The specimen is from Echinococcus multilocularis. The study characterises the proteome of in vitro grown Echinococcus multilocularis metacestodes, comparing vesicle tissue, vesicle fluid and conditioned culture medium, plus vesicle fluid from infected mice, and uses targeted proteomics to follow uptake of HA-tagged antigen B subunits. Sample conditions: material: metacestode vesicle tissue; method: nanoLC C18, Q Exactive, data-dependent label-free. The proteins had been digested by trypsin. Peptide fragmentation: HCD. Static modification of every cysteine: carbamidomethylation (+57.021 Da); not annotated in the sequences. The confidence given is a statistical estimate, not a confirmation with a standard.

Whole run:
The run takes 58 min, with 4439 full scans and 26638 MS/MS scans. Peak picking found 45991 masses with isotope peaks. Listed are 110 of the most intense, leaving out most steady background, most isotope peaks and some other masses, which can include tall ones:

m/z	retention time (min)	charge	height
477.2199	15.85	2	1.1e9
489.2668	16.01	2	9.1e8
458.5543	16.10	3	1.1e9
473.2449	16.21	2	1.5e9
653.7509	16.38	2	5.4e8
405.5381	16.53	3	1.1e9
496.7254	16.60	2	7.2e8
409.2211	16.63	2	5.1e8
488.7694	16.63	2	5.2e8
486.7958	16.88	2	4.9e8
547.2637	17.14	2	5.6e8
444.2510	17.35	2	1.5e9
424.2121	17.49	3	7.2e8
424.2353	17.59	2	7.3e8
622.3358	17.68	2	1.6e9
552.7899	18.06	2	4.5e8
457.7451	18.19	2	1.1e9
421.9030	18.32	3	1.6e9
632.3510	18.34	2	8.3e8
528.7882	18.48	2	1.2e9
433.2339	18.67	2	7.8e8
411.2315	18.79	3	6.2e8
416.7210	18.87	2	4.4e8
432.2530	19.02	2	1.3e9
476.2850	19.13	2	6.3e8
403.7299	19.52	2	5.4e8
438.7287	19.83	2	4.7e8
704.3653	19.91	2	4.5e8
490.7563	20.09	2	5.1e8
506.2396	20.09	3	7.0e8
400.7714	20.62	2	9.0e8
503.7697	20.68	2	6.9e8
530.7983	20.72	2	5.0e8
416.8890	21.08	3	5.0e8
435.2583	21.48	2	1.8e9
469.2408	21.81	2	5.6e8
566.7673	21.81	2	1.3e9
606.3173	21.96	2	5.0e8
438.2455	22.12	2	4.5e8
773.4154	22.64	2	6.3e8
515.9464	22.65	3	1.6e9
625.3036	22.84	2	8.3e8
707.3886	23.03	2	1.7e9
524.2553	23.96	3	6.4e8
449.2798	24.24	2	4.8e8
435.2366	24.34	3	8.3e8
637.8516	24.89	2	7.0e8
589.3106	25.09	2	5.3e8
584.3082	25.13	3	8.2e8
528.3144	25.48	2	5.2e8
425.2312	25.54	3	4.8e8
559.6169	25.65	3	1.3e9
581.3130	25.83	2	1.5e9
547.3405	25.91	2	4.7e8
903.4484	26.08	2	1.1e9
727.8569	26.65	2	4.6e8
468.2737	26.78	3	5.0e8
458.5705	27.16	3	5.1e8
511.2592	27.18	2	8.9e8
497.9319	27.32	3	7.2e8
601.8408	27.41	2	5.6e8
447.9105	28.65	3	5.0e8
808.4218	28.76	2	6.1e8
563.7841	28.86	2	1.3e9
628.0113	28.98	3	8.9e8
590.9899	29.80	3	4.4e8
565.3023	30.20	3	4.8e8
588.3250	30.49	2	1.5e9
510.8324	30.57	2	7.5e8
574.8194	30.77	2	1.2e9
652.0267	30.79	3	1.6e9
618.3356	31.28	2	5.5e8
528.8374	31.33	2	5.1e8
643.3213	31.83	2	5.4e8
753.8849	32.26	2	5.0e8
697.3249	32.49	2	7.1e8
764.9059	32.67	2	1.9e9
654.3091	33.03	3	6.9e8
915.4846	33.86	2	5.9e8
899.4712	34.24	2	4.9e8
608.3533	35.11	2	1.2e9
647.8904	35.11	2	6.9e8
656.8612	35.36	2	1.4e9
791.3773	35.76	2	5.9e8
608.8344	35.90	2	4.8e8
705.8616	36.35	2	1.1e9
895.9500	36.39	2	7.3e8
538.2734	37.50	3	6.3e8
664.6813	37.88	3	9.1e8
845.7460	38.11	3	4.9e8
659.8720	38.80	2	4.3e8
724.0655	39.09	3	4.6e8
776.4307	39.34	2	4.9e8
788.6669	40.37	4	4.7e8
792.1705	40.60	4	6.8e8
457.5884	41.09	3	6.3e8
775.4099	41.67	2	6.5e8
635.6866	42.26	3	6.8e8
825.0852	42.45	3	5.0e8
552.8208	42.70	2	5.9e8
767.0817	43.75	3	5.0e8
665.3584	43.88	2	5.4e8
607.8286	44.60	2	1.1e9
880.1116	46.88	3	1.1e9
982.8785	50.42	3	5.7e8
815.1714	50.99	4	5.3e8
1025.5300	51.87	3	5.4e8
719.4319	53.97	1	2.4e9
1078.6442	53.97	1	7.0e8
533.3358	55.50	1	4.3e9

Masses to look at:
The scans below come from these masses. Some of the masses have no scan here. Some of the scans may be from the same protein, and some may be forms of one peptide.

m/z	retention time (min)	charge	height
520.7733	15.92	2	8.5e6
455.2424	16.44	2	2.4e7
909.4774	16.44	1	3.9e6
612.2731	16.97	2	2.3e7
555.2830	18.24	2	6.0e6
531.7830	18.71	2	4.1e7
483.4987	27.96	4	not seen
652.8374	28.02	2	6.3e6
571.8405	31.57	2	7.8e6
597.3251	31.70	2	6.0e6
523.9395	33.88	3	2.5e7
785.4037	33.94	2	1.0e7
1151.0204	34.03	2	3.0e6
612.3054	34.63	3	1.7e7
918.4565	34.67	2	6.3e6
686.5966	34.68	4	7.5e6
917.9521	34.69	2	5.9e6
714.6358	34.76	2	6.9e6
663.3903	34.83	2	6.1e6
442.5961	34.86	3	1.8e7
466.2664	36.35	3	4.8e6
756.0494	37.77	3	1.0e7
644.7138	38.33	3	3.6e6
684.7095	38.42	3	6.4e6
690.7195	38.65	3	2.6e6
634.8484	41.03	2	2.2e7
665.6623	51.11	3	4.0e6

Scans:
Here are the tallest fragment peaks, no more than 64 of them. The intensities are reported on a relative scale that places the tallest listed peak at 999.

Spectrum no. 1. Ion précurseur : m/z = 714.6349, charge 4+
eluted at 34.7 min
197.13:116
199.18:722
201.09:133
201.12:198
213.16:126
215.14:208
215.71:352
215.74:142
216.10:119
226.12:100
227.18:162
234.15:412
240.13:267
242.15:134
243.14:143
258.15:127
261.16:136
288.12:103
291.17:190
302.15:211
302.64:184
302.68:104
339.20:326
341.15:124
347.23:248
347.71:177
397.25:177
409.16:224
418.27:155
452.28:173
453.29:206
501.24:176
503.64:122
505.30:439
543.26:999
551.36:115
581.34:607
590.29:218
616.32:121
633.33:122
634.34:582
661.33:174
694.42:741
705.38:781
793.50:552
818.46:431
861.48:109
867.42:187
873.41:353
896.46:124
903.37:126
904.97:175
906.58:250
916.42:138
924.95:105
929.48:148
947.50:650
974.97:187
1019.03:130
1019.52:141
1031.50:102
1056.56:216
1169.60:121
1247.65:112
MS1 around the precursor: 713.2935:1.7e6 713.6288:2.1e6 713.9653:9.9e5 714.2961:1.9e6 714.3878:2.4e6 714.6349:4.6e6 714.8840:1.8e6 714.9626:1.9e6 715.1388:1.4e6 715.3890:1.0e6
Identified fragments:
m/z 705.38: y(7)
m/z 694.42: b(7)
m/z 947.50: y(9)
m/z 581.34: b(6)
m/z 634.34: y(6)
m/z 793.50: b(8)
m/z 505.30: y(5)
m/z 818.46: y(8)
m/z 234.15: y(2)
m/z 339.20: b(7)-NH3++
m/z 240.13: internal-KE-H2O
m/z 906.58: b(9)
m/z 347.23: y(3)
m/z 215.14: internal-IT
m/z 453.29: b(5)
m/z 201.12: y(4)-NH3++
m/z 291.17: b(6)++
m/z 974.97: y(19)++
m/z 347.71: b(7)++
m/z 397.25: b(8)++
m/z 904.97: b(18)++
m/z 452.28: internal-PIQI
m/z 418.27: y(4)
m/z 929.48: y(9)-H2O
m/z 243.14: b(3)
m/z 242.15: internal-IQ
m/z 201.09: internal-AE
m/z 1019.03: b(20)++
m/z 258.15: internal-KE
m/z 213.16: internal-IV
m/z 896.46: b(18)-NH3++
m/z 616.32: y(6)-H2O
m/z 216.10: internal-TN
m/z 197.13: internal-IT-H2O
m/z 551.36: internal-PIQIV
m/z 1247.65: y(12)
m/z 288.12: internal-AES
m/z 226.12: b(3)-NH3
Top candidate: GGKPIQIVITNGGDKENSVELAESALSK picked at isotope +1
Match confidence: very strong, 98%
Not ruled out: nothing close
Source protein: Atlastin 2 (EmuJ_000707700, A0A068Y8H2)

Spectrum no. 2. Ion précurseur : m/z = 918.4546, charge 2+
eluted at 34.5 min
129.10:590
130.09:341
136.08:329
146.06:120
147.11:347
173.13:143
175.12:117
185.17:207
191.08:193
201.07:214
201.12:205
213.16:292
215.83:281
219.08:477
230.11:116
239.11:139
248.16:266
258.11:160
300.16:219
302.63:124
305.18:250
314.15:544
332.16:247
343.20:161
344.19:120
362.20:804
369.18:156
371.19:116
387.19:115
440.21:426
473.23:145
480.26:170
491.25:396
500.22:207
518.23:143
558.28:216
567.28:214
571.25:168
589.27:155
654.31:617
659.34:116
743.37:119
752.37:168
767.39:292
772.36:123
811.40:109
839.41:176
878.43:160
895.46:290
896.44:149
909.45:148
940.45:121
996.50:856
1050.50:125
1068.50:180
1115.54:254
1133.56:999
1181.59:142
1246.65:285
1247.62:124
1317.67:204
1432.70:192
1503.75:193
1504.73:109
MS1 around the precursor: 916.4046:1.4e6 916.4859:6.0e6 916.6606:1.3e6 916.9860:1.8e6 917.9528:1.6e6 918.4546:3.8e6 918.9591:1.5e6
Identified fragments:
m/z 1133.56: y(10)
m/z 996.50: y(9)
m/z 362.20: y(4)
m/z 654.31: y(6)
m/z 129.10: y(1)-H2O
m/z 314.15: b(3)-H2O
m/z 219.08: b(2)
m/z 491.25: y(5)
m/z 147.11: y(1)
m/z 130.09: y(1)-NH3
m/z 136.08: imm Y
m/z 767.39: y(7)
m/z 895.46: y(8)
m/z 1246.65: y(11)
m/z 248.16: y(2)
m/z 1115.54: y(10)-H2O
m/z 305.18: y(3)
m/z 332.16: b(3)
m/z 300.16: internal-IAD
m/z 558.28: y(10)-H2O++
m/z 201.07: b(2)-H2O
m/z 567.28: y(10)++
m/z 500.22: b(5)-H2O
m/z 201.12: internal-SI
m/z 1317.67: y(12)
m/z 1503.75: y(14)
m/z 191.08: a(2)
m/z 1432.70: y(13)
m/z 1068.50: b(10)
m/z 839.41: b(8)
m/z 752.37: y(14)++
m/z 571.25: b(6)-H2O
m/z 343.20: internal-TQI
m/z 878.43: y(8)-NH3
m/z 258.11: internal-ADA
m/z 589.27: b(6)
m/z 909.45: precursor-NH3++
m/z 473.23: y(5)-H2O
m/z 173.13: internal-SI-CO
m/z 518.23: b(5)
m/z 1181.59: b(11)
m/z 239.11: internal-HT
m/z 1050.50: b(10)-H2O
m/z 940.45: b(9)
m/z 344.19: y(4)-H2O
m/z 743.37: y(14)-H2O++
m/z 230.11: internal-TQ
m/z 659.34: y(12)++
m/z 371.19: internal-IADA
m/z 387.19: internal-SIAD
Top candidate: MSIADALHTQIYEGGTK picked at isotope +1
Match confidence: very strong, 99%
Not ruled out: nothing close
Source protein: cAMP-dependent protein kinase type II regulatory subunit (EmuJ_000775600, A0A068Y6M8)

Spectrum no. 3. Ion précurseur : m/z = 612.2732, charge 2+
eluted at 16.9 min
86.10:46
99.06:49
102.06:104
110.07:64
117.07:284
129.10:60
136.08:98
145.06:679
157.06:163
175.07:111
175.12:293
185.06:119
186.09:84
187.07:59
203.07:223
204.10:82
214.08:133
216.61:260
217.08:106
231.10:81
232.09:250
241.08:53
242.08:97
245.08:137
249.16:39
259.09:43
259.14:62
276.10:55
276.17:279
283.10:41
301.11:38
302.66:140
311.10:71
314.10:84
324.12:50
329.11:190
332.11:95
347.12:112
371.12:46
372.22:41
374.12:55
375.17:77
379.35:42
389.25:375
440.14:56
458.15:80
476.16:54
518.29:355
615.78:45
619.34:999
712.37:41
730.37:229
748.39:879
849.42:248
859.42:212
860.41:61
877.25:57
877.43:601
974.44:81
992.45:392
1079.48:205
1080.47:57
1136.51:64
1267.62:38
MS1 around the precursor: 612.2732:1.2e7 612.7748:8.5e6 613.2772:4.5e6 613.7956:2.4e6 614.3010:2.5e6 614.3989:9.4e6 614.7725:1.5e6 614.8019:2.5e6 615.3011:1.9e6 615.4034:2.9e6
Identified fragments:
m/z 619.34: y(5)
m/z 748.39: y(6)
m/z 145.06: b(2)
m/z 877.43: y(7)
m/z 992.45: y(8)
m/z 389.25: y(3)
m/z 518.29: y(4)
m/z 175.12: y(1)
m/z 117.07: a(2)
m/z 276.17: y(2)
m/z 232.09: b(3)
m/z 730.37: y(6)-H2O
m/z 203.07: internal-SD
m/z 859.42: y(7)-H2O
m/z 1079.48: y(9)
m/z 329.11: b(4)-H2O
m/z 245.08: internal-DE
m/z 214.08: b(3)-H2O
m/z 185.06: internal-SD-H2O
m/z 347.12: b(4)
m/z 175.07: internal-SD-CO
m/z 217.08: internal-DE-CO
m/z 102.06: imm E
m/z 332.11: internal-SDE
m/z 314.10: internal-SDE-H2O
m/z 204.10: a(3)
m/z 231.10: internal-ET
m/z 974.44: y(8)-H2O
m/z 458.15: b(5)-H2O
m/z 1136.51: y(10)
m/z 259.14: y(2)-NH3
m/z 374.12: internal-DEE
m/z 476.16: b(5)
m/z 241.08: internal-EE-H2O
m/z 86.10: imm L/I
m/z 259.09: internal-EE
m/z 372.22: y(3)-NH3
Top candidate: SGSDEETELTR
Match confidence: very strong, 99%
Not ruled out: nothing close
Source protein: cAMP-dependent protein kinase type II regulatory subunit (EmuJ_000775600, A0A068Y6M8)

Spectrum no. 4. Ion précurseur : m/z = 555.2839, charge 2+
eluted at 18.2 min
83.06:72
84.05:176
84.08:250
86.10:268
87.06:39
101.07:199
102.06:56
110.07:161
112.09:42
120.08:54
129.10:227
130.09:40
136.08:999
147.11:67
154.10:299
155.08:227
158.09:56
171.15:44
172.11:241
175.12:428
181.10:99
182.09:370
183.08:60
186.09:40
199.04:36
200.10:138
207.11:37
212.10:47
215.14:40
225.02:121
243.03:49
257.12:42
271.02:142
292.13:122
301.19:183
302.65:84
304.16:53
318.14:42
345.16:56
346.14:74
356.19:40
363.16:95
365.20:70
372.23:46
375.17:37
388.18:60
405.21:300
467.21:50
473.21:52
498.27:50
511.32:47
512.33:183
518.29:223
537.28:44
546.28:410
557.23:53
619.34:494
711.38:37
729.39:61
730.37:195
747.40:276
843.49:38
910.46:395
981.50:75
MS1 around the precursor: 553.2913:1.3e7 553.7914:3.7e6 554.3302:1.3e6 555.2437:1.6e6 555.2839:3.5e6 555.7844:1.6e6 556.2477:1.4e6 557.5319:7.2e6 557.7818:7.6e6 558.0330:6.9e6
Identified fragments:
m/z 136.08: imm Y
m/z 619.34: y(5)
m/z 175.12: y(1)
m/z 546.28: precursor-H2O++
m/z 910.46: y(7)
m/z 182.09: b(2)-H2O
m/z 405.21: y(3)
m/z 747.40: y(6)
m/z 86.10: imm L/I
m/z 172.11: a(2)
m/z 518.29: y(4)
m/z 101.07: a(1)
m/z 730.37: y(6)-NH3
m/z 84.05: imm E-H2O
m/z 200.10: b(2)
m/z 292.13: internal-YQ
m/z 363.16: b(3)
m/z 981.50: y(8)
m/z 346.14: b(3)-NH3
m/z 365.20: y(6)-H2O++
m/z 729.39: y(6)-H2O
m/z 183.08: b(2)-NH3
m/z 388.18: y(3)-NH3
m/z 158.09: y(1)-NH3
m/z 102.06: imm E
m/z 345.16: b(3)-H2O
m/z 304.16: y(2)
m/z 473.21: b(4)-H2O
m/z 112.09: imm R-NH3
m/z 215.14: internal-TI
Top candidate: QAYQTITER
Match confidence: very strong, 99%
Not ruled out: nothing close
Source protein: Annexin (EmuJ_000237700, A0A087W1P2)

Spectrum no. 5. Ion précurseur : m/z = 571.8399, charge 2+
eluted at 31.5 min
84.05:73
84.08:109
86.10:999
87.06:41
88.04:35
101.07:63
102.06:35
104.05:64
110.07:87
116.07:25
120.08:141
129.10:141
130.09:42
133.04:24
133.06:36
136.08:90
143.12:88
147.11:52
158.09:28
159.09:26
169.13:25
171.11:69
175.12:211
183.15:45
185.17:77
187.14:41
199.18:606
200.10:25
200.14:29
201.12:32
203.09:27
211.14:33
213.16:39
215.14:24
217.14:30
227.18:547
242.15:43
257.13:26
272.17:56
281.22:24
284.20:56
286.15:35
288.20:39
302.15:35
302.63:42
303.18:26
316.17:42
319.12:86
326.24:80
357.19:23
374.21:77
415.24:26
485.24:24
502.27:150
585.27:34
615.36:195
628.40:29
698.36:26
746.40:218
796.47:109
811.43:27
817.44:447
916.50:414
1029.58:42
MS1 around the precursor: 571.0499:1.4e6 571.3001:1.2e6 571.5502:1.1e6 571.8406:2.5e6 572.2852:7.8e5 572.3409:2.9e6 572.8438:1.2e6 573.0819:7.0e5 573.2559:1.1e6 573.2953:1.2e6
Identified fragments:
m/z 86.10: imm L/I
m/z 199.18: a(2)
m/z 227.18: b(2)
m/z 817.44: y(7)
m/z 916.50: y(8)
m/z 746.40: y(6)
m/z 175.12: y(1)
m/z 615.36: y(5)
m/z 502.27: y(4)
m/z 143.12: internal-VA-CO
m/z 326.24: b(3)
m/z 374.21: y(3)
m/z 185.17: internal-LV-CO
m/z 84.05: imm Q-NH3
m/z 171.11: internal-VA
m/z 104.05: imm M
m/z 101.07: imm Q
m/z 284.20: internal-LVA
m/z 242.15: internal-LQ
m/z 1029.58: y(9)
m/z 316.17: internal-AML
m/z 213.16: internal-LV
m/z 302.15: internal-VAM
m/z 286.15: y(2)-NH3
m/z 158.09: y(1)-NH3
m/z 203.09: internal-AM
m/z 303.18: y(2)
m/z 415.24: internal-LVAM
m/z 200.10: internal-QA
m/z 485.24: y(4)-NH3
m/z 357.19: y(3)-NH3
Top candidate: ILVAMLQAQR
Match confidence: very strong, 99%
Not ruled out: nothing close
Source protein: Annexin (EmuJ_000237700, A0A087W1P2)

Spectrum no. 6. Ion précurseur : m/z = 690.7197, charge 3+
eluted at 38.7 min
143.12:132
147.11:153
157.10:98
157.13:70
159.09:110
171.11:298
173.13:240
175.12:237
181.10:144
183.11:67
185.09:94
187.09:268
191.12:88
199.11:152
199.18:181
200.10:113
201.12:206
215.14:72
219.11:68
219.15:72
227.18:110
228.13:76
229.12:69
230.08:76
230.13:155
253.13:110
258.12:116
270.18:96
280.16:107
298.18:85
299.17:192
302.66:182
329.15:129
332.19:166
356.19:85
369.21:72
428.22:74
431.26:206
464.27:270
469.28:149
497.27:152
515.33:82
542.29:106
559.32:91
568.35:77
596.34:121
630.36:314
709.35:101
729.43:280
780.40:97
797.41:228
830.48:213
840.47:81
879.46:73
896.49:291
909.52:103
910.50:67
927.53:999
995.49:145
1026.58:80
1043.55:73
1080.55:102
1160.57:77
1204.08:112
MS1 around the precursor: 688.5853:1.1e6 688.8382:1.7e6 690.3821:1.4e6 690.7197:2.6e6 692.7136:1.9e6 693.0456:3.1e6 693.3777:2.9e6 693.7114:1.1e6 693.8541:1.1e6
Identified fragments:
m/z 927.53: y(9)
m/z 630.36: y(6)
m/z 171.11: b(2)
m/z 896.49: b(9)
m/z 729.43: y(7)
m/z 464.27: y(9)++
m/z 173.13: internal-TV-CO
m/z 797.41: b(8)
m/z 830.48: y(8)
m/z 431.26: y(4)
m/z 201.12: internal-TV
m/z 299.17: b(3)
m/z 332.19: y(3)
m/z 147.11: y(1)
m/z 199.11: internal-PT
m/z 497.27: internal-PTVAQ
m/z 469.28: b(5)
m/z 181.10: internal-PT-H2O
m/z 143.12: a(2)
m/z 329.15: internal-VDN
m/z 596.34: internal-PTVAQV
m/z 200.10: internal-AQ
m/z 280.16: y(5)++
m/z 542.29: y(5)-NH3
m/z 909.52: y(9)-H2O
m/z 157.10: internal-VG
m/z 780.40: b(8)-NH3
m/z 270.18: internal-GIV
m/z 559.32: y(5)
m/z 356.19: b(4)
m/z 298.18: internal-VPT
m/z 568.35: b(6)
m/z 228.13: internal-QV
m/z 230.08: internal-DN
m/z 428.22: internal-VDNV
m/z 879.46: b(9)-NH3
m/z 1043.55: b(10)
m/z 369.21: internal-PTVA
m/z 183.11: internal-TV-H2O
m/z 910.50: y(9)-NH3
Top candidate: VAQGIVDNVFVPTVAQVGQK picked at isotope +1
Match confidence: very strong, 99%
Not ruled out: nothing close
Source protein: Atlastin 2 (EmuJ_000707700, A0A068Y8H2)

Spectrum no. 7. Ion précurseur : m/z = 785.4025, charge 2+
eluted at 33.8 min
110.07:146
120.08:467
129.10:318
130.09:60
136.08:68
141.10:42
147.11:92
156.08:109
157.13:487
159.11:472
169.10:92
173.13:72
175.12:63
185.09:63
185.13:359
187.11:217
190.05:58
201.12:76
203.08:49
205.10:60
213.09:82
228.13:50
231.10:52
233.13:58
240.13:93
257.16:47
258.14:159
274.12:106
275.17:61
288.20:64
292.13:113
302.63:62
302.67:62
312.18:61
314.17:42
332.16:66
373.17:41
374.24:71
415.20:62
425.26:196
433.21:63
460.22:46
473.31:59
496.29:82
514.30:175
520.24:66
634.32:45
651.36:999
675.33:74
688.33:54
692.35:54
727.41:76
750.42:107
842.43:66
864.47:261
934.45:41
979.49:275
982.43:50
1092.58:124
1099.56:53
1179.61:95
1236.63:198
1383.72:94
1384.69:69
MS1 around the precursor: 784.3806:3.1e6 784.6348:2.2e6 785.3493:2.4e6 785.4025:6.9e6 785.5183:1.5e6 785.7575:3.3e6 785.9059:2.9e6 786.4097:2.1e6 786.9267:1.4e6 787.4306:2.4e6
Identified fragments:
m/z 651.36: y(5)
m/z 159.11: a(2)
m/z 120.08: imm F
m/z 979.49: y(8)
m/z 864.47: y(7)
m/z 187.11: b(2)
m/z 1236.63: y(11)
m/z 425.26: y(3)
m/z 258.14: internal-GSL
m/z 110.07: imm H
m/z 1092.58: y(9)
m/z 292.13: internal-FGS
m/z 156.08: y(1)
m/z 750.42: y(6)
m/z 274.12: internal-FGS-H2O
m/z 1179.61: y(10)
m/z 240.13: internal-GSL-H2O
m/z 169.10: b(2)-H2O
m/z 496.29: internal-PELR
m/z 201.12: internal-SL
m/z 173.13: internal-SL-CO
m/z 312.18: y(2)
m/z 205.10: internal-FG
m/z 688.33: b(7)-H2O
m/z 692.35: y(12)++
m/z 460.22: b(5)-H2O
m/z 373.17: internal-GSLD
Top candidate: SVFGSLDNVPELRH
Match confidence: very strong, 99%
Not ruled out: nothing close
Source protein: cAMP-dependent protein kinase type II regulatory subunit (EmuJ_000775600, A0A068Y6M8)

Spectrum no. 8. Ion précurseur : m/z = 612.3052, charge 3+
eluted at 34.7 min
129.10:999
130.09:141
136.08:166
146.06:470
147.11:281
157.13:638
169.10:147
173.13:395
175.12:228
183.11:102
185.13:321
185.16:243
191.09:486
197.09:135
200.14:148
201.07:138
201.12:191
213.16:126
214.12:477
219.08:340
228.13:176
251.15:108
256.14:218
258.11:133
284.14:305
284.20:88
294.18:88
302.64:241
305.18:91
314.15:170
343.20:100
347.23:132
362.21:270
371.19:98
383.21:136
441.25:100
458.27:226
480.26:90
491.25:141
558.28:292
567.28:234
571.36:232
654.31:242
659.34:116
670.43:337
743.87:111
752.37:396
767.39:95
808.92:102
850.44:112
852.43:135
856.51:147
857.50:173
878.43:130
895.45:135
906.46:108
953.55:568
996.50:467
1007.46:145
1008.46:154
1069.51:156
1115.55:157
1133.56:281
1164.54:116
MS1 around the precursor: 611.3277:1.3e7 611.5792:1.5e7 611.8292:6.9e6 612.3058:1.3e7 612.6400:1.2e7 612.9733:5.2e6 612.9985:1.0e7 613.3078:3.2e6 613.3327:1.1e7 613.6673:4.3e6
Identified fragments:
m/z 129.10: y(1)-H2O
m/z 191.09: a(2)
m/z 996.50: y(9)
m/z 752.37: y(14)++
m/z 219.08: b(2)
m/z 558.28: y(10)-H2O++
m/z 147.11: y(1)
m/z 1133.56: y(10)
m/z 362.21: y(4)
m/z 654.31: y(6)
m/z 567.28: y(10)++
m/z 314.15: b(3)-H2O
m/z 136.08: imm Y
m/z 1115.55: y(10)-H2O
m/z 130.09: y(1)-NH3
m/z 491.25: y(5)
m/z 201.07: b(2)-H2O
m/z 895.45: y(8)
m/z 852.43: y(16)++
m/z 258.11: internal-ADA
m/z 878.43: y(8)-NH3
m/z 659.34: y(12)++
m/z 743.87: y(14)-NH3++
m/z 808.92: y(15)++
m/z 343.20: internal-TQI
m/z 371.19: internal-IADA
m/z 767.39: y(7)
m/z 305.18: y(3)
m/z 480.26: internal-LHTQ
Top candidate: MSIADALHTQIYEGGTK
Match confidence: very strong, 99%
Not ruled out: nothing close
Source protein: cAMP-dependent protein kinase type II regulatory subunit (EmuJ_000775600, A0A068Y6M8)

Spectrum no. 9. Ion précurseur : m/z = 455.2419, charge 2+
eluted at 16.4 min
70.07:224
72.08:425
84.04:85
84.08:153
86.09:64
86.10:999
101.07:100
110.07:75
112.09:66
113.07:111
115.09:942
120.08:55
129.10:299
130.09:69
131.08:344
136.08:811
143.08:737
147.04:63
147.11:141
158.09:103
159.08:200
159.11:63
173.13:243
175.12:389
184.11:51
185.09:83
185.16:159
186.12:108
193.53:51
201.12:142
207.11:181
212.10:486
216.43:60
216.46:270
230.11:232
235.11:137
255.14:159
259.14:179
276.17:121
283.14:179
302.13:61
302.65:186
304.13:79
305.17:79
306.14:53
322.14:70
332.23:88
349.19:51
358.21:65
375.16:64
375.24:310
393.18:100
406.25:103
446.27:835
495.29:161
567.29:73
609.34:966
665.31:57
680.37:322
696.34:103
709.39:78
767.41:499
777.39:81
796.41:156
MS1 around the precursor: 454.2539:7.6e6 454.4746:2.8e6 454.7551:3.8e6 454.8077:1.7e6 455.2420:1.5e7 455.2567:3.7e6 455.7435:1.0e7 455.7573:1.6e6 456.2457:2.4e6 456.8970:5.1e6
Identified fragments:
m/z 609.34: y(5)
m/z 115.09: a(2)
m/z 446.27: y(4)
m/z 136.08: imm Y
m/z 143.08: b(2)
m/z 767.41: y(7)
m/z 212.10: b(3)-H2O
m/z 72.08: imm V
m/z 175.12: y(1)
m/z 131.08: internal-AS-CO
m/z 680.37: y(6)
m/z 375.24: y(3)
m/z 230.11: b(3)
m/z 159.08: internal-AS
m/z 207.11: internal-AY-CO
m/z 283.14: b(4)-H2O
m/z 259.14: y(2)-NH3
m/z 235.11: internal-AY
m/z 276.17: y(2)
m/z 158.09: y(1)-NH3
m/z 393.18: internal-ASAY
m/z 304.13: internal-SAY-H2O
m/z 305.17: y(5)++
m/z 322.14: internal-SAY
m/z 112.09: imm R-NH3
m/z 358.21: y(3)-NH3
m/z 306.14: internal-AYA
Top candidate: AASAYAVTR
Match confidence: very strong, 99%
Not ruled out: nothing close
Source protein: cAMP-dependent protein kinase type II regulatory subunit (EmuJ_000775600, A0A068Y6M8)
Further peaks fit a co-eluting peptide: LSVDYGKK, 2+, precursor 455.26. Ions: y(1) 147.11, b(2) 201.12, y(3) 332.23, y(4) 495.29, y(6) 709.39, y(7) 796.41

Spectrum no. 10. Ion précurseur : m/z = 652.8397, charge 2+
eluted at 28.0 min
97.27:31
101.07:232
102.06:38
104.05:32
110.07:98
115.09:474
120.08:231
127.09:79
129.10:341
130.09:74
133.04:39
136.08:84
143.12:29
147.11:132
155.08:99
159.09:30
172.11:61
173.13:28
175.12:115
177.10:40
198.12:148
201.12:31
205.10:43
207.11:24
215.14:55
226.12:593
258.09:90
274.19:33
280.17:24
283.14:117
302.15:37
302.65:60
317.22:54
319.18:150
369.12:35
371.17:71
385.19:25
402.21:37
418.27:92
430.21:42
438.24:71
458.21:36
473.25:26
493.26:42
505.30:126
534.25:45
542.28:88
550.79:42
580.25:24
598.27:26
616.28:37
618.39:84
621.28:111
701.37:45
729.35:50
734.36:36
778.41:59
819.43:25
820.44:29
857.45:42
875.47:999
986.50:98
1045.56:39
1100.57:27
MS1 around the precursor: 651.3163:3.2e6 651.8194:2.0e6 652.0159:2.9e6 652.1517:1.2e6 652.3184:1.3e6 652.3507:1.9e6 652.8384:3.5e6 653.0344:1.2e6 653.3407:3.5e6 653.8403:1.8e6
Identified fragments:
m/z 875.47: y(8)
m/z 129.10: y(1)-H2O
m/z 101.07: imm Q
m/z 120.08: imm F
m/z 147.11: y(1)
m/z 505.30: y(5)
m/z 283.14: internal-GPQ
m/z 986.50: y(9)-NH3
m/z 418.27: y(4)
m/z 542.28: y(10)-NH3++
m/z 618.39: y(6)
m/z 130.09: y(1)-NH3
m/z 438.24: y(8)++
m/z 371.17: internal-PCL
m/z 778.41: y(7)
m/z 317.22: y(3)
m/z 205.10: b(2)
m/z 493.26: y(9)-H2O++
m/z 857.45: y(8)-H2O
m/z 430.21: b(4)
m/z 550.79: y(10)++
m/z 177.10: a(2)
m/z 133.04: imm C(cam)
m/z 402.21: a(4)
m/z 616.28: internal-PCLSTG
m/z 302.15: b(3)
m/z 458.21: internal-PCLS
m/z 1100.57: y(10)
Top candidate: FGPQPCLSTGIK
Match confidence: very strong, 99%
Not ruled out: nothing close
Source protein: Cdc91 cell division cycle 91 1 (EmuJ_001106100, A0A068YMA4)

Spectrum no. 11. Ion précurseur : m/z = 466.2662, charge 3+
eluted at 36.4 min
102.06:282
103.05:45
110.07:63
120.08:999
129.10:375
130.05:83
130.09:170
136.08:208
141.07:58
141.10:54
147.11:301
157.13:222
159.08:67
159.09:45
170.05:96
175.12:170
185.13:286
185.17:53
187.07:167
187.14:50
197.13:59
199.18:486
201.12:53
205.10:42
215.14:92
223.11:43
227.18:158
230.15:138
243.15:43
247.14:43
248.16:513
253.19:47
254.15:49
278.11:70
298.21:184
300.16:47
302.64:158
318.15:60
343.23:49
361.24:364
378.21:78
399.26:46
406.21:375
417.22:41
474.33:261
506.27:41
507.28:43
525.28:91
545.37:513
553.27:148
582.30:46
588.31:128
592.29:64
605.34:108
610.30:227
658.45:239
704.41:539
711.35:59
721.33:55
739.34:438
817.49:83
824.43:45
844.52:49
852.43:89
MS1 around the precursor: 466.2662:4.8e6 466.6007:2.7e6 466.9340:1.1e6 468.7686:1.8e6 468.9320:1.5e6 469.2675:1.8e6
Identified fragments:
m/z 120.08: imm F
m/z 545.37: y(5)
m/z 248.16: y(2)
m/z 199.18: internal-LL-CO
m/z 739.34: b(7)
m/z 129.10: y(1)-H2O
m/z 406.21: b(4)
m/z 361.24: y(3)
m/z 147.11: y(1)
m/z 185.13: internal-LA
m/z 102.06: imm E
m/z 474.33: y(4)
m/z 658.45: y(6)
m/z 610.30: b(6)
m/z 157.13: internal-LA-CO
m/z 136.08: imm Y
m/z 298.21: internal-LAL
m/z 130.09: y(1)-NH3
m/z 187.07: internal-GE
m/z 227.18: internal-LL
m/z 553.27: b(5)
m/z 230.15: y(2)-H2O
m/z 215.14: internal-LT
m/z 525.28: a(5)
m/z 852.43: b(8)
m/z 378.21: a(4)
m/z 278.11: internal-GGY
m/z 159.08: internal-GE-CO
m/z 592.29: b(6)-H2O
m/z 197.13: internal-LT-H2O
m/z 711.35: a(7)
m/z 721.33: b(7)-H2O
m/z 187.14: internal-LT-CO
m/z 343.23: y(3)-H2O
m/z 844.52: y(8)
m/z 399.26: internal-ALLT
m/z 582.30: a(6)
m/z 824.43: a(8)
m/z 243.15: b(3)
m/z 205.10: internal-FG
Top candidate: KGGYFGELALLTK
Match confidence: very strong, 99%
Not ruled out: nothing close
Source protein: cAMP-dependent protein kinase type II regulatory subunit (EmuJ_000775600, A0A068Y6M8)

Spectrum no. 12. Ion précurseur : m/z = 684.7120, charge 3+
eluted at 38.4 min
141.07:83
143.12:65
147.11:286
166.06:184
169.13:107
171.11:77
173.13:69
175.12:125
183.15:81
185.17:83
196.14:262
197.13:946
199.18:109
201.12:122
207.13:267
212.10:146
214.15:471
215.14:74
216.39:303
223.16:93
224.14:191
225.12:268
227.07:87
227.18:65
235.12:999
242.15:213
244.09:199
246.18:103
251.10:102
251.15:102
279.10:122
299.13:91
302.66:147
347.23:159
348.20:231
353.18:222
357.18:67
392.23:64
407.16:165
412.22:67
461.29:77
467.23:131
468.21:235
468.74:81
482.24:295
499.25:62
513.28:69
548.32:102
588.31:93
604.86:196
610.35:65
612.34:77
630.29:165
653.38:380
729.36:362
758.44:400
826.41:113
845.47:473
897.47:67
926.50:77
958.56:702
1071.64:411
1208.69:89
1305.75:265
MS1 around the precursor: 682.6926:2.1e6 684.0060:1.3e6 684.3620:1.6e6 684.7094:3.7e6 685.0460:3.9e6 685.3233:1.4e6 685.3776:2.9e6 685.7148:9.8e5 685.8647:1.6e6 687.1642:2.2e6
Identified fragments:
m/z 235.12: internal-PH
m/z 197.13: internal-VP
m/z 958.56: y(9)
m/z 845.47: y(8)
m/z 214.15: a(2)
m/z 1071.64: y(10)
m/z 758.44: y(7)
m/z 653.38: y(12)++
m/z 729.36: b(6)-H2O
m/z 482.24: b(8)-H2O++
m/z 147.11: y(1)
m/z 225.12: b(2)-NH3
m/z 207.13: internal-PH-CO
m/z 1305.75: y(12)
m/z 468.21: b(4)-NH3
m/z 348.20: internal-PHI
m/z 353.18: b(3)-NH3
m/z 242.15: b(2)
m/z 244.09: internal-QD
m/z 604.86: y(11)++
m/z 224.14: b(2)-H2O
m/z 407.16: internal-QDY
m/z 630.29: b(5)-H2O
m/z 347.23: y(3)
m/z 467.23: b(4)-H2O
m/z 279.10: internal-DY
m/z 201.12: internal-LS
m/z 826.41: b(7)-H2O
m/z 199.18: internal-IL-CO
m/z 169.13: internal-VP-CO
m/z 246.18: y(2)
m/z 548.32: internal-PHILS
m/z 251.15: internal-HI
m/z 251.10: internal-DY-CO
m/z 223.16: internal-HI-CO
m/z 299.13: internal-PSN
m/z 1208.69: y(11)
m/z 461.29: internal-PHIL
m/z 215.14: internal-LT
m/z 173.13: internal-LS-CO
m/z 897.47: y(16)-NH3++
m/z 357.18: internal-LQD
m/z 412.22: internal-PSNL
m/z 227.18: internal-IL
Top candidate: QLQDYVPHILSPSNLTVK
Match confidence: very strong, 99%
Not ruled out: nothing close
Source protein: Atlastin 2 (EmuJ_000707700, A0A068Y8H2)

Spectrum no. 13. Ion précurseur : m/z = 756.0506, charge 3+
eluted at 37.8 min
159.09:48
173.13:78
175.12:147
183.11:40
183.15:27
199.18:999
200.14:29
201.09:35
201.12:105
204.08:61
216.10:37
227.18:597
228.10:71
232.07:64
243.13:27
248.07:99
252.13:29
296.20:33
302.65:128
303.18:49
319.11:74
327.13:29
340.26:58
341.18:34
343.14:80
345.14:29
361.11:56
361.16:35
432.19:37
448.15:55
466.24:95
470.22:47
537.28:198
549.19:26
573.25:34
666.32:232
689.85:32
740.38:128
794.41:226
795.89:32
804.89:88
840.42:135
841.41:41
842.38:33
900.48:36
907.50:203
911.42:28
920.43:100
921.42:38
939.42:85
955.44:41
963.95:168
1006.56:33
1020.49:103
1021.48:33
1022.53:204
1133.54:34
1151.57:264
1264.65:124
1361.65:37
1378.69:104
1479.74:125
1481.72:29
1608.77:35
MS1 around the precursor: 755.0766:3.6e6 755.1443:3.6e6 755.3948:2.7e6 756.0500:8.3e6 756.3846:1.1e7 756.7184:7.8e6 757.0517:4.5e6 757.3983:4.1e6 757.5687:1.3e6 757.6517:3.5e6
Identified fragments:
m/z 199.18: a(2)
m/z 227.18: b(2)
m/z 1151.57: y(9)
m/z 666.32: y(5)
m/z 794.41: y(6)
m/z 1022.53: y(8)
m/z 907.50: y(7)
m/z 537.28: y(4)
m/z 963.95: y(16)++
m/z 175.12: y(1)
m/z 840.42: y(14)++
m/z 740.38: y(12)++
m/z 1479.74: y(12)
m/z 1264.65: y(10)
m/z 201.12: internal-LS
m/z 1378.69: y(11)
m/z 1020.49: y(17)++
m/z 920.43: y(15)++
m/z 248.07: internal-SC
m/z 466.24: y(3)
m/z 804.89: y(13)++
m/z 343.14: internal-LSC-H2O
m/z 173.13: internal-LS-CO
m/z 319.11: internal-SCA
m/z 232.07: internal-CA
m/z 204.08: internal-CA-CO
m/z 340.26: b(3)
m/z 448.15: internal-SCAE
m/z 303.18: y(2)
m/z 955.44: y(16)-NH3++
m/z 183.11: internal-LS-H2O
m/z 216.10: internal-TN
m/z 432.19: internal-LSCA
m/z 201.09: internal-AE
m/z 361.16: internal-LSC
m/z 689.85: y(11)++
m/z 795.89: y(13)-H2O++
m/z 327.13: internal-ETN-H2O
m/z 345.14: internal-ETN
m/z 911.42: y(15)-H2O++
m/z 243.13: internal-LE
Top candidate: LILSCAETNLEDIKEAYQR
Match confidence: very strong, 99%
Not ruled out: nothing close
Source protein: Annexin (EmuJ_000237700, A0A087W1P2)

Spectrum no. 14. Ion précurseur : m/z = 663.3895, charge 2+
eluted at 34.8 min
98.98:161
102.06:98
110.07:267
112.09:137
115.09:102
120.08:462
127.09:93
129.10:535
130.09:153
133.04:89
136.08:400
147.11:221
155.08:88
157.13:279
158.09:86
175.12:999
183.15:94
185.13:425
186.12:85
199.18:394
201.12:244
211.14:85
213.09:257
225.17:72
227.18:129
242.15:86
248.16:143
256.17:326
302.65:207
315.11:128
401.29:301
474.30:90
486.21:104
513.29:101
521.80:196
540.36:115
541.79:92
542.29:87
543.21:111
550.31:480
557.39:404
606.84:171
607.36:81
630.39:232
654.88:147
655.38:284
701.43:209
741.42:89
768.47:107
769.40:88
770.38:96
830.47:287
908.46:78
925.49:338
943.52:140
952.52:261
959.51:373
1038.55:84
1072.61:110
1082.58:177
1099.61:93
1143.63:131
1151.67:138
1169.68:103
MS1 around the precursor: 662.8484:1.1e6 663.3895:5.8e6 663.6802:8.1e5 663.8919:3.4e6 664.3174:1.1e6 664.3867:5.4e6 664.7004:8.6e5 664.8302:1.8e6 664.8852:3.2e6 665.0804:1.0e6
Identified fragments:
m/z 175.12: y(1)
m/z 550.31: y(9)++
m/z 557.39: y(4)
m/z 199.18: a(2)
m/z 655.38: y(5)-NH3
m/z 521.80: y(8)++
m/z 1082.58: y(9)-NH3
m/z 606.84: y(10)++
m/z 654.88: precursor-NH3++
m/z 1151.67: b(10)
m/z 112.09: imm R-NH3
m/z 227.18: b(2)
m/z 315.11: internal-GPC
m/z 540.36: y(4)-NH3
m/z 768.47: y(6)-NH3
m/z 486.21: internal-PCLD
m/z 513.29: y(8)-NH3++
m/z 1099.61: y(9)
m/z 541.79: y(9)-NH3++
m/z 133.04: imm C(cam)
m/z 769.40: b(7)
m/z 158.09: y(1)-NH3
Top candidate: LLGPCLDILRR
Match confidence: very strong, 99%
Not ruled out: nothing close
Source protein: cAMP-dependent protein kinase type II regulatory subunit (EmuJ_000775600, A0A068Y6M8)

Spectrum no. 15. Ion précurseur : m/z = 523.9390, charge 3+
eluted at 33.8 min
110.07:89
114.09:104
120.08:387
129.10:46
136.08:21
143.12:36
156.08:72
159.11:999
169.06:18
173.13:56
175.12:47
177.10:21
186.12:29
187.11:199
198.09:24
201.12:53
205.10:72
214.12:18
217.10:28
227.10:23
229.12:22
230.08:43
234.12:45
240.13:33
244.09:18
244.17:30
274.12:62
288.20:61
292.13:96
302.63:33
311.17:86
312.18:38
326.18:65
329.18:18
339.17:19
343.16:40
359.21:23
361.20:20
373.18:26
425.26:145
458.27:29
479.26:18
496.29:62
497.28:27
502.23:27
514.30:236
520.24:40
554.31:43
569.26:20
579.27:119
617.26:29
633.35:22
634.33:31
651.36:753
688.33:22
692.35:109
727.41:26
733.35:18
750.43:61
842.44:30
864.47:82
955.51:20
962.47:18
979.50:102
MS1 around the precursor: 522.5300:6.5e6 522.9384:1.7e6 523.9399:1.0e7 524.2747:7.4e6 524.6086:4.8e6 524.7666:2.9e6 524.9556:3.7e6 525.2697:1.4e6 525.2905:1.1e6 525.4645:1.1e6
Same neutral mass as scan 7, at another charge and at about the same time. Shared peaks include scan 7's y(1), y(2), y(3), y(5), y(6), y(7), y(8) and y(12)++.
Identified fragments:
m/z 159.11: a(2)
m/z 651.36: y(5)
m/z 120.08: imm F
m/z 187.11: b(2)
m/z 425.26: y(3)
m/z 692.35: y(12)++
m/z 979.50: y(8)
m/z 292.13: internal-FGS
m/z 110.07: imm H
m/z 311.17: internal-NVP
m/z 864.47: y(7)
m/z 156.08: y(1)
m/z 205.10: internal-FG
m/z 326.18: y(5)++
m/z 274.12: internal-FGS-H2O
m/z 496.29: internal-PELR
m/z 750.43: y(6)
m/z 173.13: internal-SL-CO
m/z 201.12: internal-SL
m/z 230.08: internal-DN
m/z 554.31: y(4)
m/z 343.16: internal-LDN
m/z 312.18: y(2)
m/z 634.33: y(5)-NH3
m/z 186.12: internal-NV-CO
m/z 227.10: internal-PE
m/z 229.12: internal-LD
m/z 633.35: y(5)-H2O
m/z 688.33: b(7)-H2O
m/z 177.10: internal-FG-CO
m/z 962.47: y(8)-NH3
m/z 214.12: internal-NV
Top candidate: SVFGSLDNVPELRH
Match confidence: very strong, 99%
Not ruled out: nothing close
Source protein: cAMP-dependent protein kinase type II regulatory subunit (EmuJ_000775600, A0A068Y6M8)

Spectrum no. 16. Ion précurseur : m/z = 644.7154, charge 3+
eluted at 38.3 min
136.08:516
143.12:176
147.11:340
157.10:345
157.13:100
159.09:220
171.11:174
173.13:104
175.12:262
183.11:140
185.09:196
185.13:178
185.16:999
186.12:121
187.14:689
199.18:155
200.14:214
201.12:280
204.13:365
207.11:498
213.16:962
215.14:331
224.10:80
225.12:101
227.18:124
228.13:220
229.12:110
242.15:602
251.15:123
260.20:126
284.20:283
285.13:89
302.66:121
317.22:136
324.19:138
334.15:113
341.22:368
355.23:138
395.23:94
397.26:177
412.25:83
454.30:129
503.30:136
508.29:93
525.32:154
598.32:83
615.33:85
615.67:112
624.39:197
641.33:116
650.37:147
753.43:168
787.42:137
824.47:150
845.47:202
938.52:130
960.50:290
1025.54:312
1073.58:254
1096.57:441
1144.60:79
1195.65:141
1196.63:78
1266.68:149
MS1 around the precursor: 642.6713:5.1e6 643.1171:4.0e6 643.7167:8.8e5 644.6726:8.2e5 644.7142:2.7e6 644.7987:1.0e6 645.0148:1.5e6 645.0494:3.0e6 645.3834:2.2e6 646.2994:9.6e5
Identified fragments:
m/z 185.16: a(2)
m/z 213.16: b(2)
m/z 242.15: internal-AVA
m/z 1096.57: y(10)
m/z 341.22: internal-IQV
m/z 147.11: y(1)
m/z 1025.54: y(9)
m/z 284.20: internal-VIA
m/z 624.39: y(5)
m/z 397.26: y(3)
m/z 753.43: y(6)
m/z 525.32: y(4)
m/z 824.47: y(7)
m/z 1266.68: y(12)
m/z 1195.65: y(11)
m/z 938.52: y(8)
m/z 454.30: b(4)
m/z 260.20: y(2)
m/z 508.29: y(4)-NH3
m/z 412.25: internal-QVIA
m/z 598.32: y(11)++
Top candidate: VLIQVIAVASNAEVQHIK
Match confidence: strong, 95%
Not ruled out: nothing close
Source protein: Annexin (EmuJ_000237700, A0A087W1P2)
Further peaks fit a co-eluting peptide: SPGGDKLLYNVHFWIGK, 3+, precursor 644.34. Ions: b(2) 185.09, y(2) 204.13, y(3) 317.22, y(4) 503.30, y(5) 650.37, b(11) 1144.60

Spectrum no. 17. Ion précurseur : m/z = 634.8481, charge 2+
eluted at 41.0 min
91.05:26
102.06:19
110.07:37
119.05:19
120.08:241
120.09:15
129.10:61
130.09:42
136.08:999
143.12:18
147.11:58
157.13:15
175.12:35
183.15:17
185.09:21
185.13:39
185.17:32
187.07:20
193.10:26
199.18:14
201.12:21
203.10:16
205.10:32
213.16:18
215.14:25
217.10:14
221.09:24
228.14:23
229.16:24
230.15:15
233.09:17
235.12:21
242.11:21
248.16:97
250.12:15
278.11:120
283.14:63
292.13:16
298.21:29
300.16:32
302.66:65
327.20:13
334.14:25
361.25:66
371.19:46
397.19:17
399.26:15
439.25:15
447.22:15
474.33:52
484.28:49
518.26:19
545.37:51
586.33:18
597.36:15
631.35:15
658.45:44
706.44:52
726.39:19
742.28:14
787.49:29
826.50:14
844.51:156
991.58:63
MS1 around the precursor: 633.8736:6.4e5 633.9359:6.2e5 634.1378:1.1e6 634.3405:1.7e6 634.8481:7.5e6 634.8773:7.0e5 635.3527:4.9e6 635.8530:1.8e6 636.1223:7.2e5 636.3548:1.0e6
Relative to scan 11, the neutral mass is about 128.10 Da lighter. Shared peaks include scan 11's y(1), y(2), y(3), y(4), y(5), y(6) and y(8). Moved by the same mass: scan 11's b(4) to 278.11 (b(3) here).
Identified fragments:
m/z 136.08: imm Y
m/z 120.08: imm F
m/z 844.51: y(8)
m/z 278.11: b(3)
m/z 248.16: y(2)
m/z 361.25: y(3)
m/z 991.58: y(9)
m/z 129.10: y(1)-H2O
m/z 147.11: y(1)
m/z 474.33: y(4)
m/z 545.37: y(5)
m/z 371.19: internal-GELA
m/z 658.45: y(6)
m/z 130.09: y(1)-NH3
m/z 185.13: internal-LA
m/z 205.10: internal-FG
m/z 300.16: internal-GEL
m/z 787.49: y(7)
m/z 298.21: internal-LAL
m/z 193.10: internal-GY-CO
m/z 334.14: internal-FGE
m/z 215.14: internal-LT
m/z 221.09: internal-GY
m/z 187.07: internal-GE
m/z 102.06: imm E
m/z 230.15: y(2)-H2O
m/z 447.22: internal-FGEL
m/z 157.13: internal-LA-CO
m/z 250.12: a(3)
m/z 399.26: internal-ALLT
m/z 826.50: y(8)-H2O
Top candidate: GGYFGELALLTK
Match confidence: very strong, 99%
Not ruled out: nothing close
Source protein: cAMP-dependent protein kinase type II regulatory subunit (EmuJ_000775600, A0A068Y6M8)

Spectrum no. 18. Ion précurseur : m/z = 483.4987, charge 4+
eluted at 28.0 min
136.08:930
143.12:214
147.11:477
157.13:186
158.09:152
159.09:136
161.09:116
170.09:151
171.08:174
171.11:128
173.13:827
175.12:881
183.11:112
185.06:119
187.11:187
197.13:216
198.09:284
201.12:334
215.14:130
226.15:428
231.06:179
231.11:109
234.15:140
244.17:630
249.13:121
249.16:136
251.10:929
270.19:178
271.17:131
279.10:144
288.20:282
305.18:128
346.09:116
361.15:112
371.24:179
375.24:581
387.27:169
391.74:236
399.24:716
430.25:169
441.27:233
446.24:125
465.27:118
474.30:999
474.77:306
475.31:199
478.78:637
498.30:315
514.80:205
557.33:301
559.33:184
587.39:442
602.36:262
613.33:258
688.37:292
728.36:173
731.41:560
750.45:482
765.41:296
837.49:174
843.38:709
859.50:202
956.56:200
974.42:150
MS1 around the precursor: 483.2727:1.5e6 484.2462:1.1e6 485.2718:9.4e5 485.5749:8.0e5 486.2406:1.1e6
Identified fragments:
m/z 175.12: y(1)
m/z 399.24: b(3)
m/z 843.38: b(7)
m/z 478.78: y(8)++
m/z 375.24: y(3)
m/z 731.41: y(6)
m/z 498.30: b(4)
m/z 288.20: y(2)
m/z 602.36: y(5)
m/z 613.33: b(5)
m/z 859.50: y(7)
m/z 956.56: y(8)
m/z 371.24: a(3)
m/z 270.19: b(2)
m/z 728.36: b(6)
m/z 430.25: y(7)++
m/z 158.09: y(1)-NH3
m/z 271.17: y(2)-NH3
m/z 346.09: internal-DDD
Top candidate: RLEVDDDMPKENISLR picked at isotope +1
Match confidence: very strong, 99%
Not ruled out: nothing close
Source protein: Atlastin 2 (EmuJ_000707700, A0A068Y8H2)

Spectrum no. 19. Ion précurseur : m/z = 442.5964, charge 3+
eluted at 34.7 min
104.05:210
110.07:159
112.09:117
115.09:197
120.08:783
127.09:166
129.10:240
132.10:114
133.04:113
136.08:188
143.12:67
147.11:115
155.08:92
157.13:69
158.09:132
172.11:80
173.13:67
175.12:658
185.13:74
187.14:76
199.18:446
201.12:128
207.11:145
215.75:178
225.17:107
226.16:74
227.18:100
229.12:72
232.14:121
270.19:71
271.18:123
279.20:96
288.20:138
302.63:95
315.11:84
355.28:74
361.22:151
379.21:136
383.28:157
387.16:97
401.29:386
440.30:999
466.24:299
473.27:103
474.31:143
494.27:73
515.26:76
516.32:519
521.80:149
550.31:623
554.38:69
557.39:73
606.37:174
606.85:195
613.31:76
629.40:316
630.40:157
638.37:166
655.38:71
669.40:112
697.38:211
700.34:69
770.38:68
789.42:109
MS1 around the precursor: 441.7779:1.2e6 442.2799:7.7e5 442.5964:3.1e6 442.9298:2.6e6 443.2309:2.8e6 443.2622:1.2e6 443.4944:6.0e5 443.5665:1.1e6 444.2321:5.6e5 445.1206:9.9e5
The same neutral mass as scan 14, at another charge and at about the same time. Shared peaks include scan 14's b(2), y(1), y(4), y(8)++, y(9)++ and y(10)++.
Identified fragments:
m/z 175.12: y(1)
m/z 550.31: y(9)++
m/z 199.18: a(2)
m/z 606.85: y(10)++
m/z 383.28: internal-ILR
m/z 521.80: y(8)++
m/z 158.09: y(1)-NH3
m/z 112.09: imm R-NH3
m/z 133.04: imm C(cam)
m/z 473.27: y(7)++
m/z 227.18: b(2)
m/z 279.20: y(4)++
m/z 315.11: internal-GPC
m/z 557.39: y(4)
m/z 655.38: y(5)-NH3
Top candidate: LLGPCLDILRR
Match confidence: very strong, 99%
Not ruled out: nothing close
Source protein: cAMP-dependent protein kinase type II regulatory subunit (EmuJ_000775600, A0A068Y6M8)

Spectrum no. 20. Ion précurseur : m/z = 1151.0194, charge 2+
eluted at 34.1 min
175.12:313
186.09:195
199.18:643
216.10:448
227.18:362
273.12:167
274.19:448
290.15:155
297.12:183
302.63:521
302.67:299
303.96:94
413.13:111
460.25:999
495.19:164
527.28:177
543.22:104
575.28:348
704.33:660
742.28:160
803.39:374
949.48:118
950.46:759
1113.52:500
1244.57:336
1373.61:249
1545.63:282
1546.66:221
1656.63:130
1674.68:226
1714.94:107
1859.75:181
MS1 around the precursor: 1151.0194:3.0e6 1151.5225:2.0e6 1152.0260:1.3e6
Identified fragments:
m/z 460.25: y(4)
m/z 950.46: y(8)
m/z 704.33: y(6)
m/z 199.18: a(2)
m/z 1113.52: y(9)
m/z 274.19: y(2)
m/z 216.10: internal-SQ
m/z 803.39: y(7)
m/z 227.18: b(2)
m/z 575.28: y(5)
m/z 1244.57: y(10)
m/z 175.12: y(1)
m/z 1545.63: y(13)
m/z 1373.61: y(11)
m/z 1674.68: y(14)
m/z 186.09: internal-QG
m/z 1859.75: y(16)
m/z 273.12: internal-SQG
Top candidate: IISQGQEGDEMYFVEDGEVR
Match confidence: very strong, 99%
Not ruled out: nothing close
Source protein: cAMP-dependent protein kinase type II regulatory subunit (EmuJ_000775600, A0A068Y6M8)

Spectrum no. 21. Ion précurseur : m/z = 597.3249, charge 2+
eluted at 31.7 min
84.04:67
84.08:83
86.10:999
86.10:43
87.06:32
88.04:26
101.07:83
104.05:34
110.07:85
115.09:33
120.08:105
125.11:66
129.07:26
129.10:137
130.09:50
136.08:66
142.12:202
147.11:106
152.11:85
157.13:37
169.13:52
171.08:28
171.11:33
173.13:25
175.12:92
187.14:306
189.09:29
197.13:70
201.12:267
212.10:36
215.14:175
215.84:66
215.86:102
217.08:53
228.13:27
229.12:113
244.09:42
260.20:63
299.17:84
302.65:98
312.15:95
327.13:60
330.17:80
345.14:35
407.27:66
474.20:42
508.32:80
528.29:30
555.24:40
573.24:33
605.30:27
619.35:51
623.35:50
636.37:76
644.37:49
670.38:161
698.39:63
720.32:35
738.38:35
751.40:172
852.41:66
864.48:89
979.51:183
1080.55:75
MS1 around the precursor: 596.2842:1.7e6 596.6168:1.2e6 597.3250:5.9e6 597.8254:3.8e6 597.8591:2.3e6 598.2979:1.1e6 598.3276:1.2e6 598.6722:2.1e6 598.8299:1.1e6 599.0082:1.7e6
Identified fragments:
m/z 86.10: imm L/I
m/z 187.14: a(2)
m/z 201.12: internal-DI-CO
m/z 979.51: y(8)
m/z 215.14: b(2)
m/z 751.40: y(6)
m/z 129.10: y(1)-H2O
m/z 229.12: internal-DI
m/z 147.11: y(1)
m/z 120.08: imm F
m/z 312.15: b(3)-H2O
m/z 864.48: y(7)
m/z 101.07: imm Q
m/z 84.08: imm K-NH3
m/z 508.32: y(4)
m/z 330.17: b(3)
m/z 636.37: y(5)
m/z 1080.55: y(9)
m/z 197.13: b(2)-H2O
m/z 84.04: imm Q-NH3
m/z 407.27: y(3)
m/z 260.20: y(2)
m/z 327.13: internal-DQT-H2O
m/z 217.08: internal-TD
m/z 619.35: y(5)-NH3
m/z 130.09: y(1)-NH3
m/z 244.09: internal-DQ
m/z 345.14: internal-DQT
m/z 189.09: internal-TD-CO
m/z 88.04: imm D
Top candidate: LTDIDQTFLK
Match confidence: very strong, 99%
Not ruled out: nothing close
Source protein: Atlastin 2 (EmuJ_000707700, A0A068Y8H2)

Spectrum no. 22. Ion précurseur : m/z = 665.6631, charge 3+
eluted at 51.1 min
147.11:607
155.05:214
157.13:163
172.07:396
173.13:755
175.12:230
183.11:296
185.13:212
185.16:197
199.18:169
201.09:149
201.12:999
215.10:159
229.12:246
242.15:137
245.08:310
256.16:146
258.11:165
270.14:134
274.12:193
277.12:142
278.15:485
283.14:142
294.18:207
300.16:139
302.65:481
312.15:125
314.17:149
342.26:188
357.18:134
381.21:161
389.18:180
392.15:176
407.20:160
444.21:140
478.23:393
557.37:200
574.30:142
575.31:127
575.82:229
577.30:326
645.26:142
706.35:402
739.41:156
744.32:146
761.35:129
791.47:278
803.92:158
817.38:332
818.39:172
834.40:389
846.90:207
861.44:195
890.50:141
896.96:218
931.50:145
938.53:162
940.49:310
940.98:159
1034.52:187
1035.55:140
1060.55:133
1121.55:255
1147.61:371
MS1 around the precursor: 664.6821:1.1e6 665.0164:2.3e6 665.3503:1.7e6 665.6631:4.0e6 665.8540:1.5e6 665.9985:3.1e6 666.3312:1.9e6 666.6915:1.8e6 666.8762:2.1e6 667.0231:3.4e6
Identified fragments:
m/z 147.11: y(1)
m/z 278.15: y(2)
m/z 706.35: y(6)
m/z 172.07: b(2)
m/z 478.23: y(4)
m/z 834.40: y(7)
m/z 817.38: y(7)-NH3
m/z 577.30: y(5)
m/z 1121.55: y(10)
m/z 155.05: b(2)-NH3
m/z 1034.52: y(9)
m/z 389.18: y(3)-H2O
m/z 392.15: internal-FED
m/z 407.20: y(3)
m/z 314.17: internal-DVV
m/z 744.32: b(7)-NH3
m/z 645.26: b(6)-NH3
m/z 300.16: internal-EVA
m/z 357.18: internal-QEV
m/z 761.35: b(7)
Top candidate: GNFEDVVLSSLQEVAEMK
Match confidence: very strong, 99%
Not ruled out: nothing close
Source protein: Annexin (EmuJ_000237700, A0A087W1P2)

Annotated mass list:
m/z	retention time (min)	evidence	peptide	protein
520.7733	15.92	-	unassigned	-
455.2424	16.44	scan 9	AASAYAVTR	cAMP-dependent protein kinase type II regulatory subunit (A0A068Y6M8)
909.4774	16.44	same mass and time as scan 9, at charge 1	AASAYAVTR	cAMP-dependent protein kinase type II regulatory subunit (A0A068Y6M8)
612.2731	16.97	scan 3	SGSDEETELTR	cAMP-dependent protein kinase type II regulatory subunit (A0A068Y6M8)
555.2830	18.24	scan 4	QAYQTITER	Annexin (A0A087W1P2)
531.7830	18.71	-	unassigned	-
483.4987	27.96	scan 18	RLEVDDDMPKENISLR picked at isotope +1	Atlastin 2 (A0A068Y8H2)
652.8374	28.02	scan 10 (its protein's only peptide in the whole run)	FGPQPCLSTGIK	Cdc91 cell division cycle 91 1 (A0A068YMA4) (rests on one peptide)
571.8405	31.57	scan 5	ILVAMLQAQR	Annexin (A0A087W1P2)
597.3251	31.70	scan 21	LTDIDQTFLK	Atlastin 2 (A0A068Y8H2)
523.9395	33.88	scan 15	SVFGSLDNVPELRH	cAMP-dependent protein kinase type II regulatory subunit (A0A068Y6M8)
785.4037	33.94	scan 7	SVFGSLDNVPELRH	cAMP-dependent protein kinase type II regulatory subunit (A0A068Y6M8)
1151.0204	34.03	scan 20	IISQGQEGDEMYFVEDGEVR	cAMP-dependent protein kinase type II regulatory subunit (A0A068Y6M8)
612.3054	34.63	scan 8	MSIADALHTQIYEGGTK	cAMP-dependent protein kinase type II regulatory subunit (A0A068Y6M8)
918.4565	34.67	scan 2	MSIADALHTQIYEGGTK picked at isotope +1	cAMP-dependent protein kinase type II regulatory subunit (A0A068Y6M8)
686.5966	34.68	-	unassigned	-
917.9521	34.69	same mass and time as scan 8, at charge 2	MSIADALHTQIYEGGTK	cAMP-dependent protein kinase type II regulatory subunit (A0A068Y6M8)
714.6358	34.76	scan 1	GGKPIQIVITNGGDKENSVELAESALSK picked at isotope +1	Atlastin 2 (A0A068Y8H2)
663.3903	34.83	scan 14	LLGPCLDILRR	cAMP-dependent protein kinase type II regulatory subunit (A0A068Y6M8)
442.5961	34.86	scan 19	LLGPCLDILRR	cAMP-dependent protein kinase type II regulatory subunit (A0A068Y6M8)
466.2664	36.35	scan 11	KGGYFGELALLTK	cAMP-dependent protein kinase type II regulatory subunit (A0A068Y6M8)
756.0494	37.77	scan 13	LILSCAETNLEDIKEAYQR	Annexin (A0A087W1P2)
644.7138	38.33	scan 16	VLIQVIAVASNAEVQHIK	Annexin (A0A087W1P2)
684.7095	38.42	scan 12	QLQDYVPHILSPSNLTVK	Atlastin 2 (A0A068Y8H2)
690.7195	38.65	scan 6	VAQGIVDNVFVPTVAQVGQK picked at isotope +1	Atlastin 2 (A0A068Y8H2)
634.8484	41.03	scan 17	GGYFGELALLTK	cAMP-dependent protein kinase type II regulatory subunit (A0A068Y6M8)
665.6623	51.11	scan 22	GNFEDVVLSSLQEVAEMK	Annexin (A0A087W1P2)

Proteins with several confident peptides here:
- Scans 1, 6, 12, 18 and 21: 5 peptides of Atlastin 2 (EmuJ_000707700, A0A068Y8H2). These scans cover residues 5-32, 217-232, 264-291 and 488-507 of its 519 residues.
- Scans 2, 3, 7, 8, 9, 11, 14, 15, 17, 19 and 20: 8 peptides of cAMP-dependent protein kinase type II regulatory subunit (EmuJ_000775600, A0A068Y6M8). These scans cover residues 240-276, 282-292, 295-307, 311-319, 333-343 and 354-367 of its 367 residues.
- Scans 4, 5, 13, 16 and 22: 5 peptides of Annexin (EmuJ_000237700, A0A087W1P2). These scans cover residues 73-90, 107-133, 150-159 and 270-288 of its 318 residues.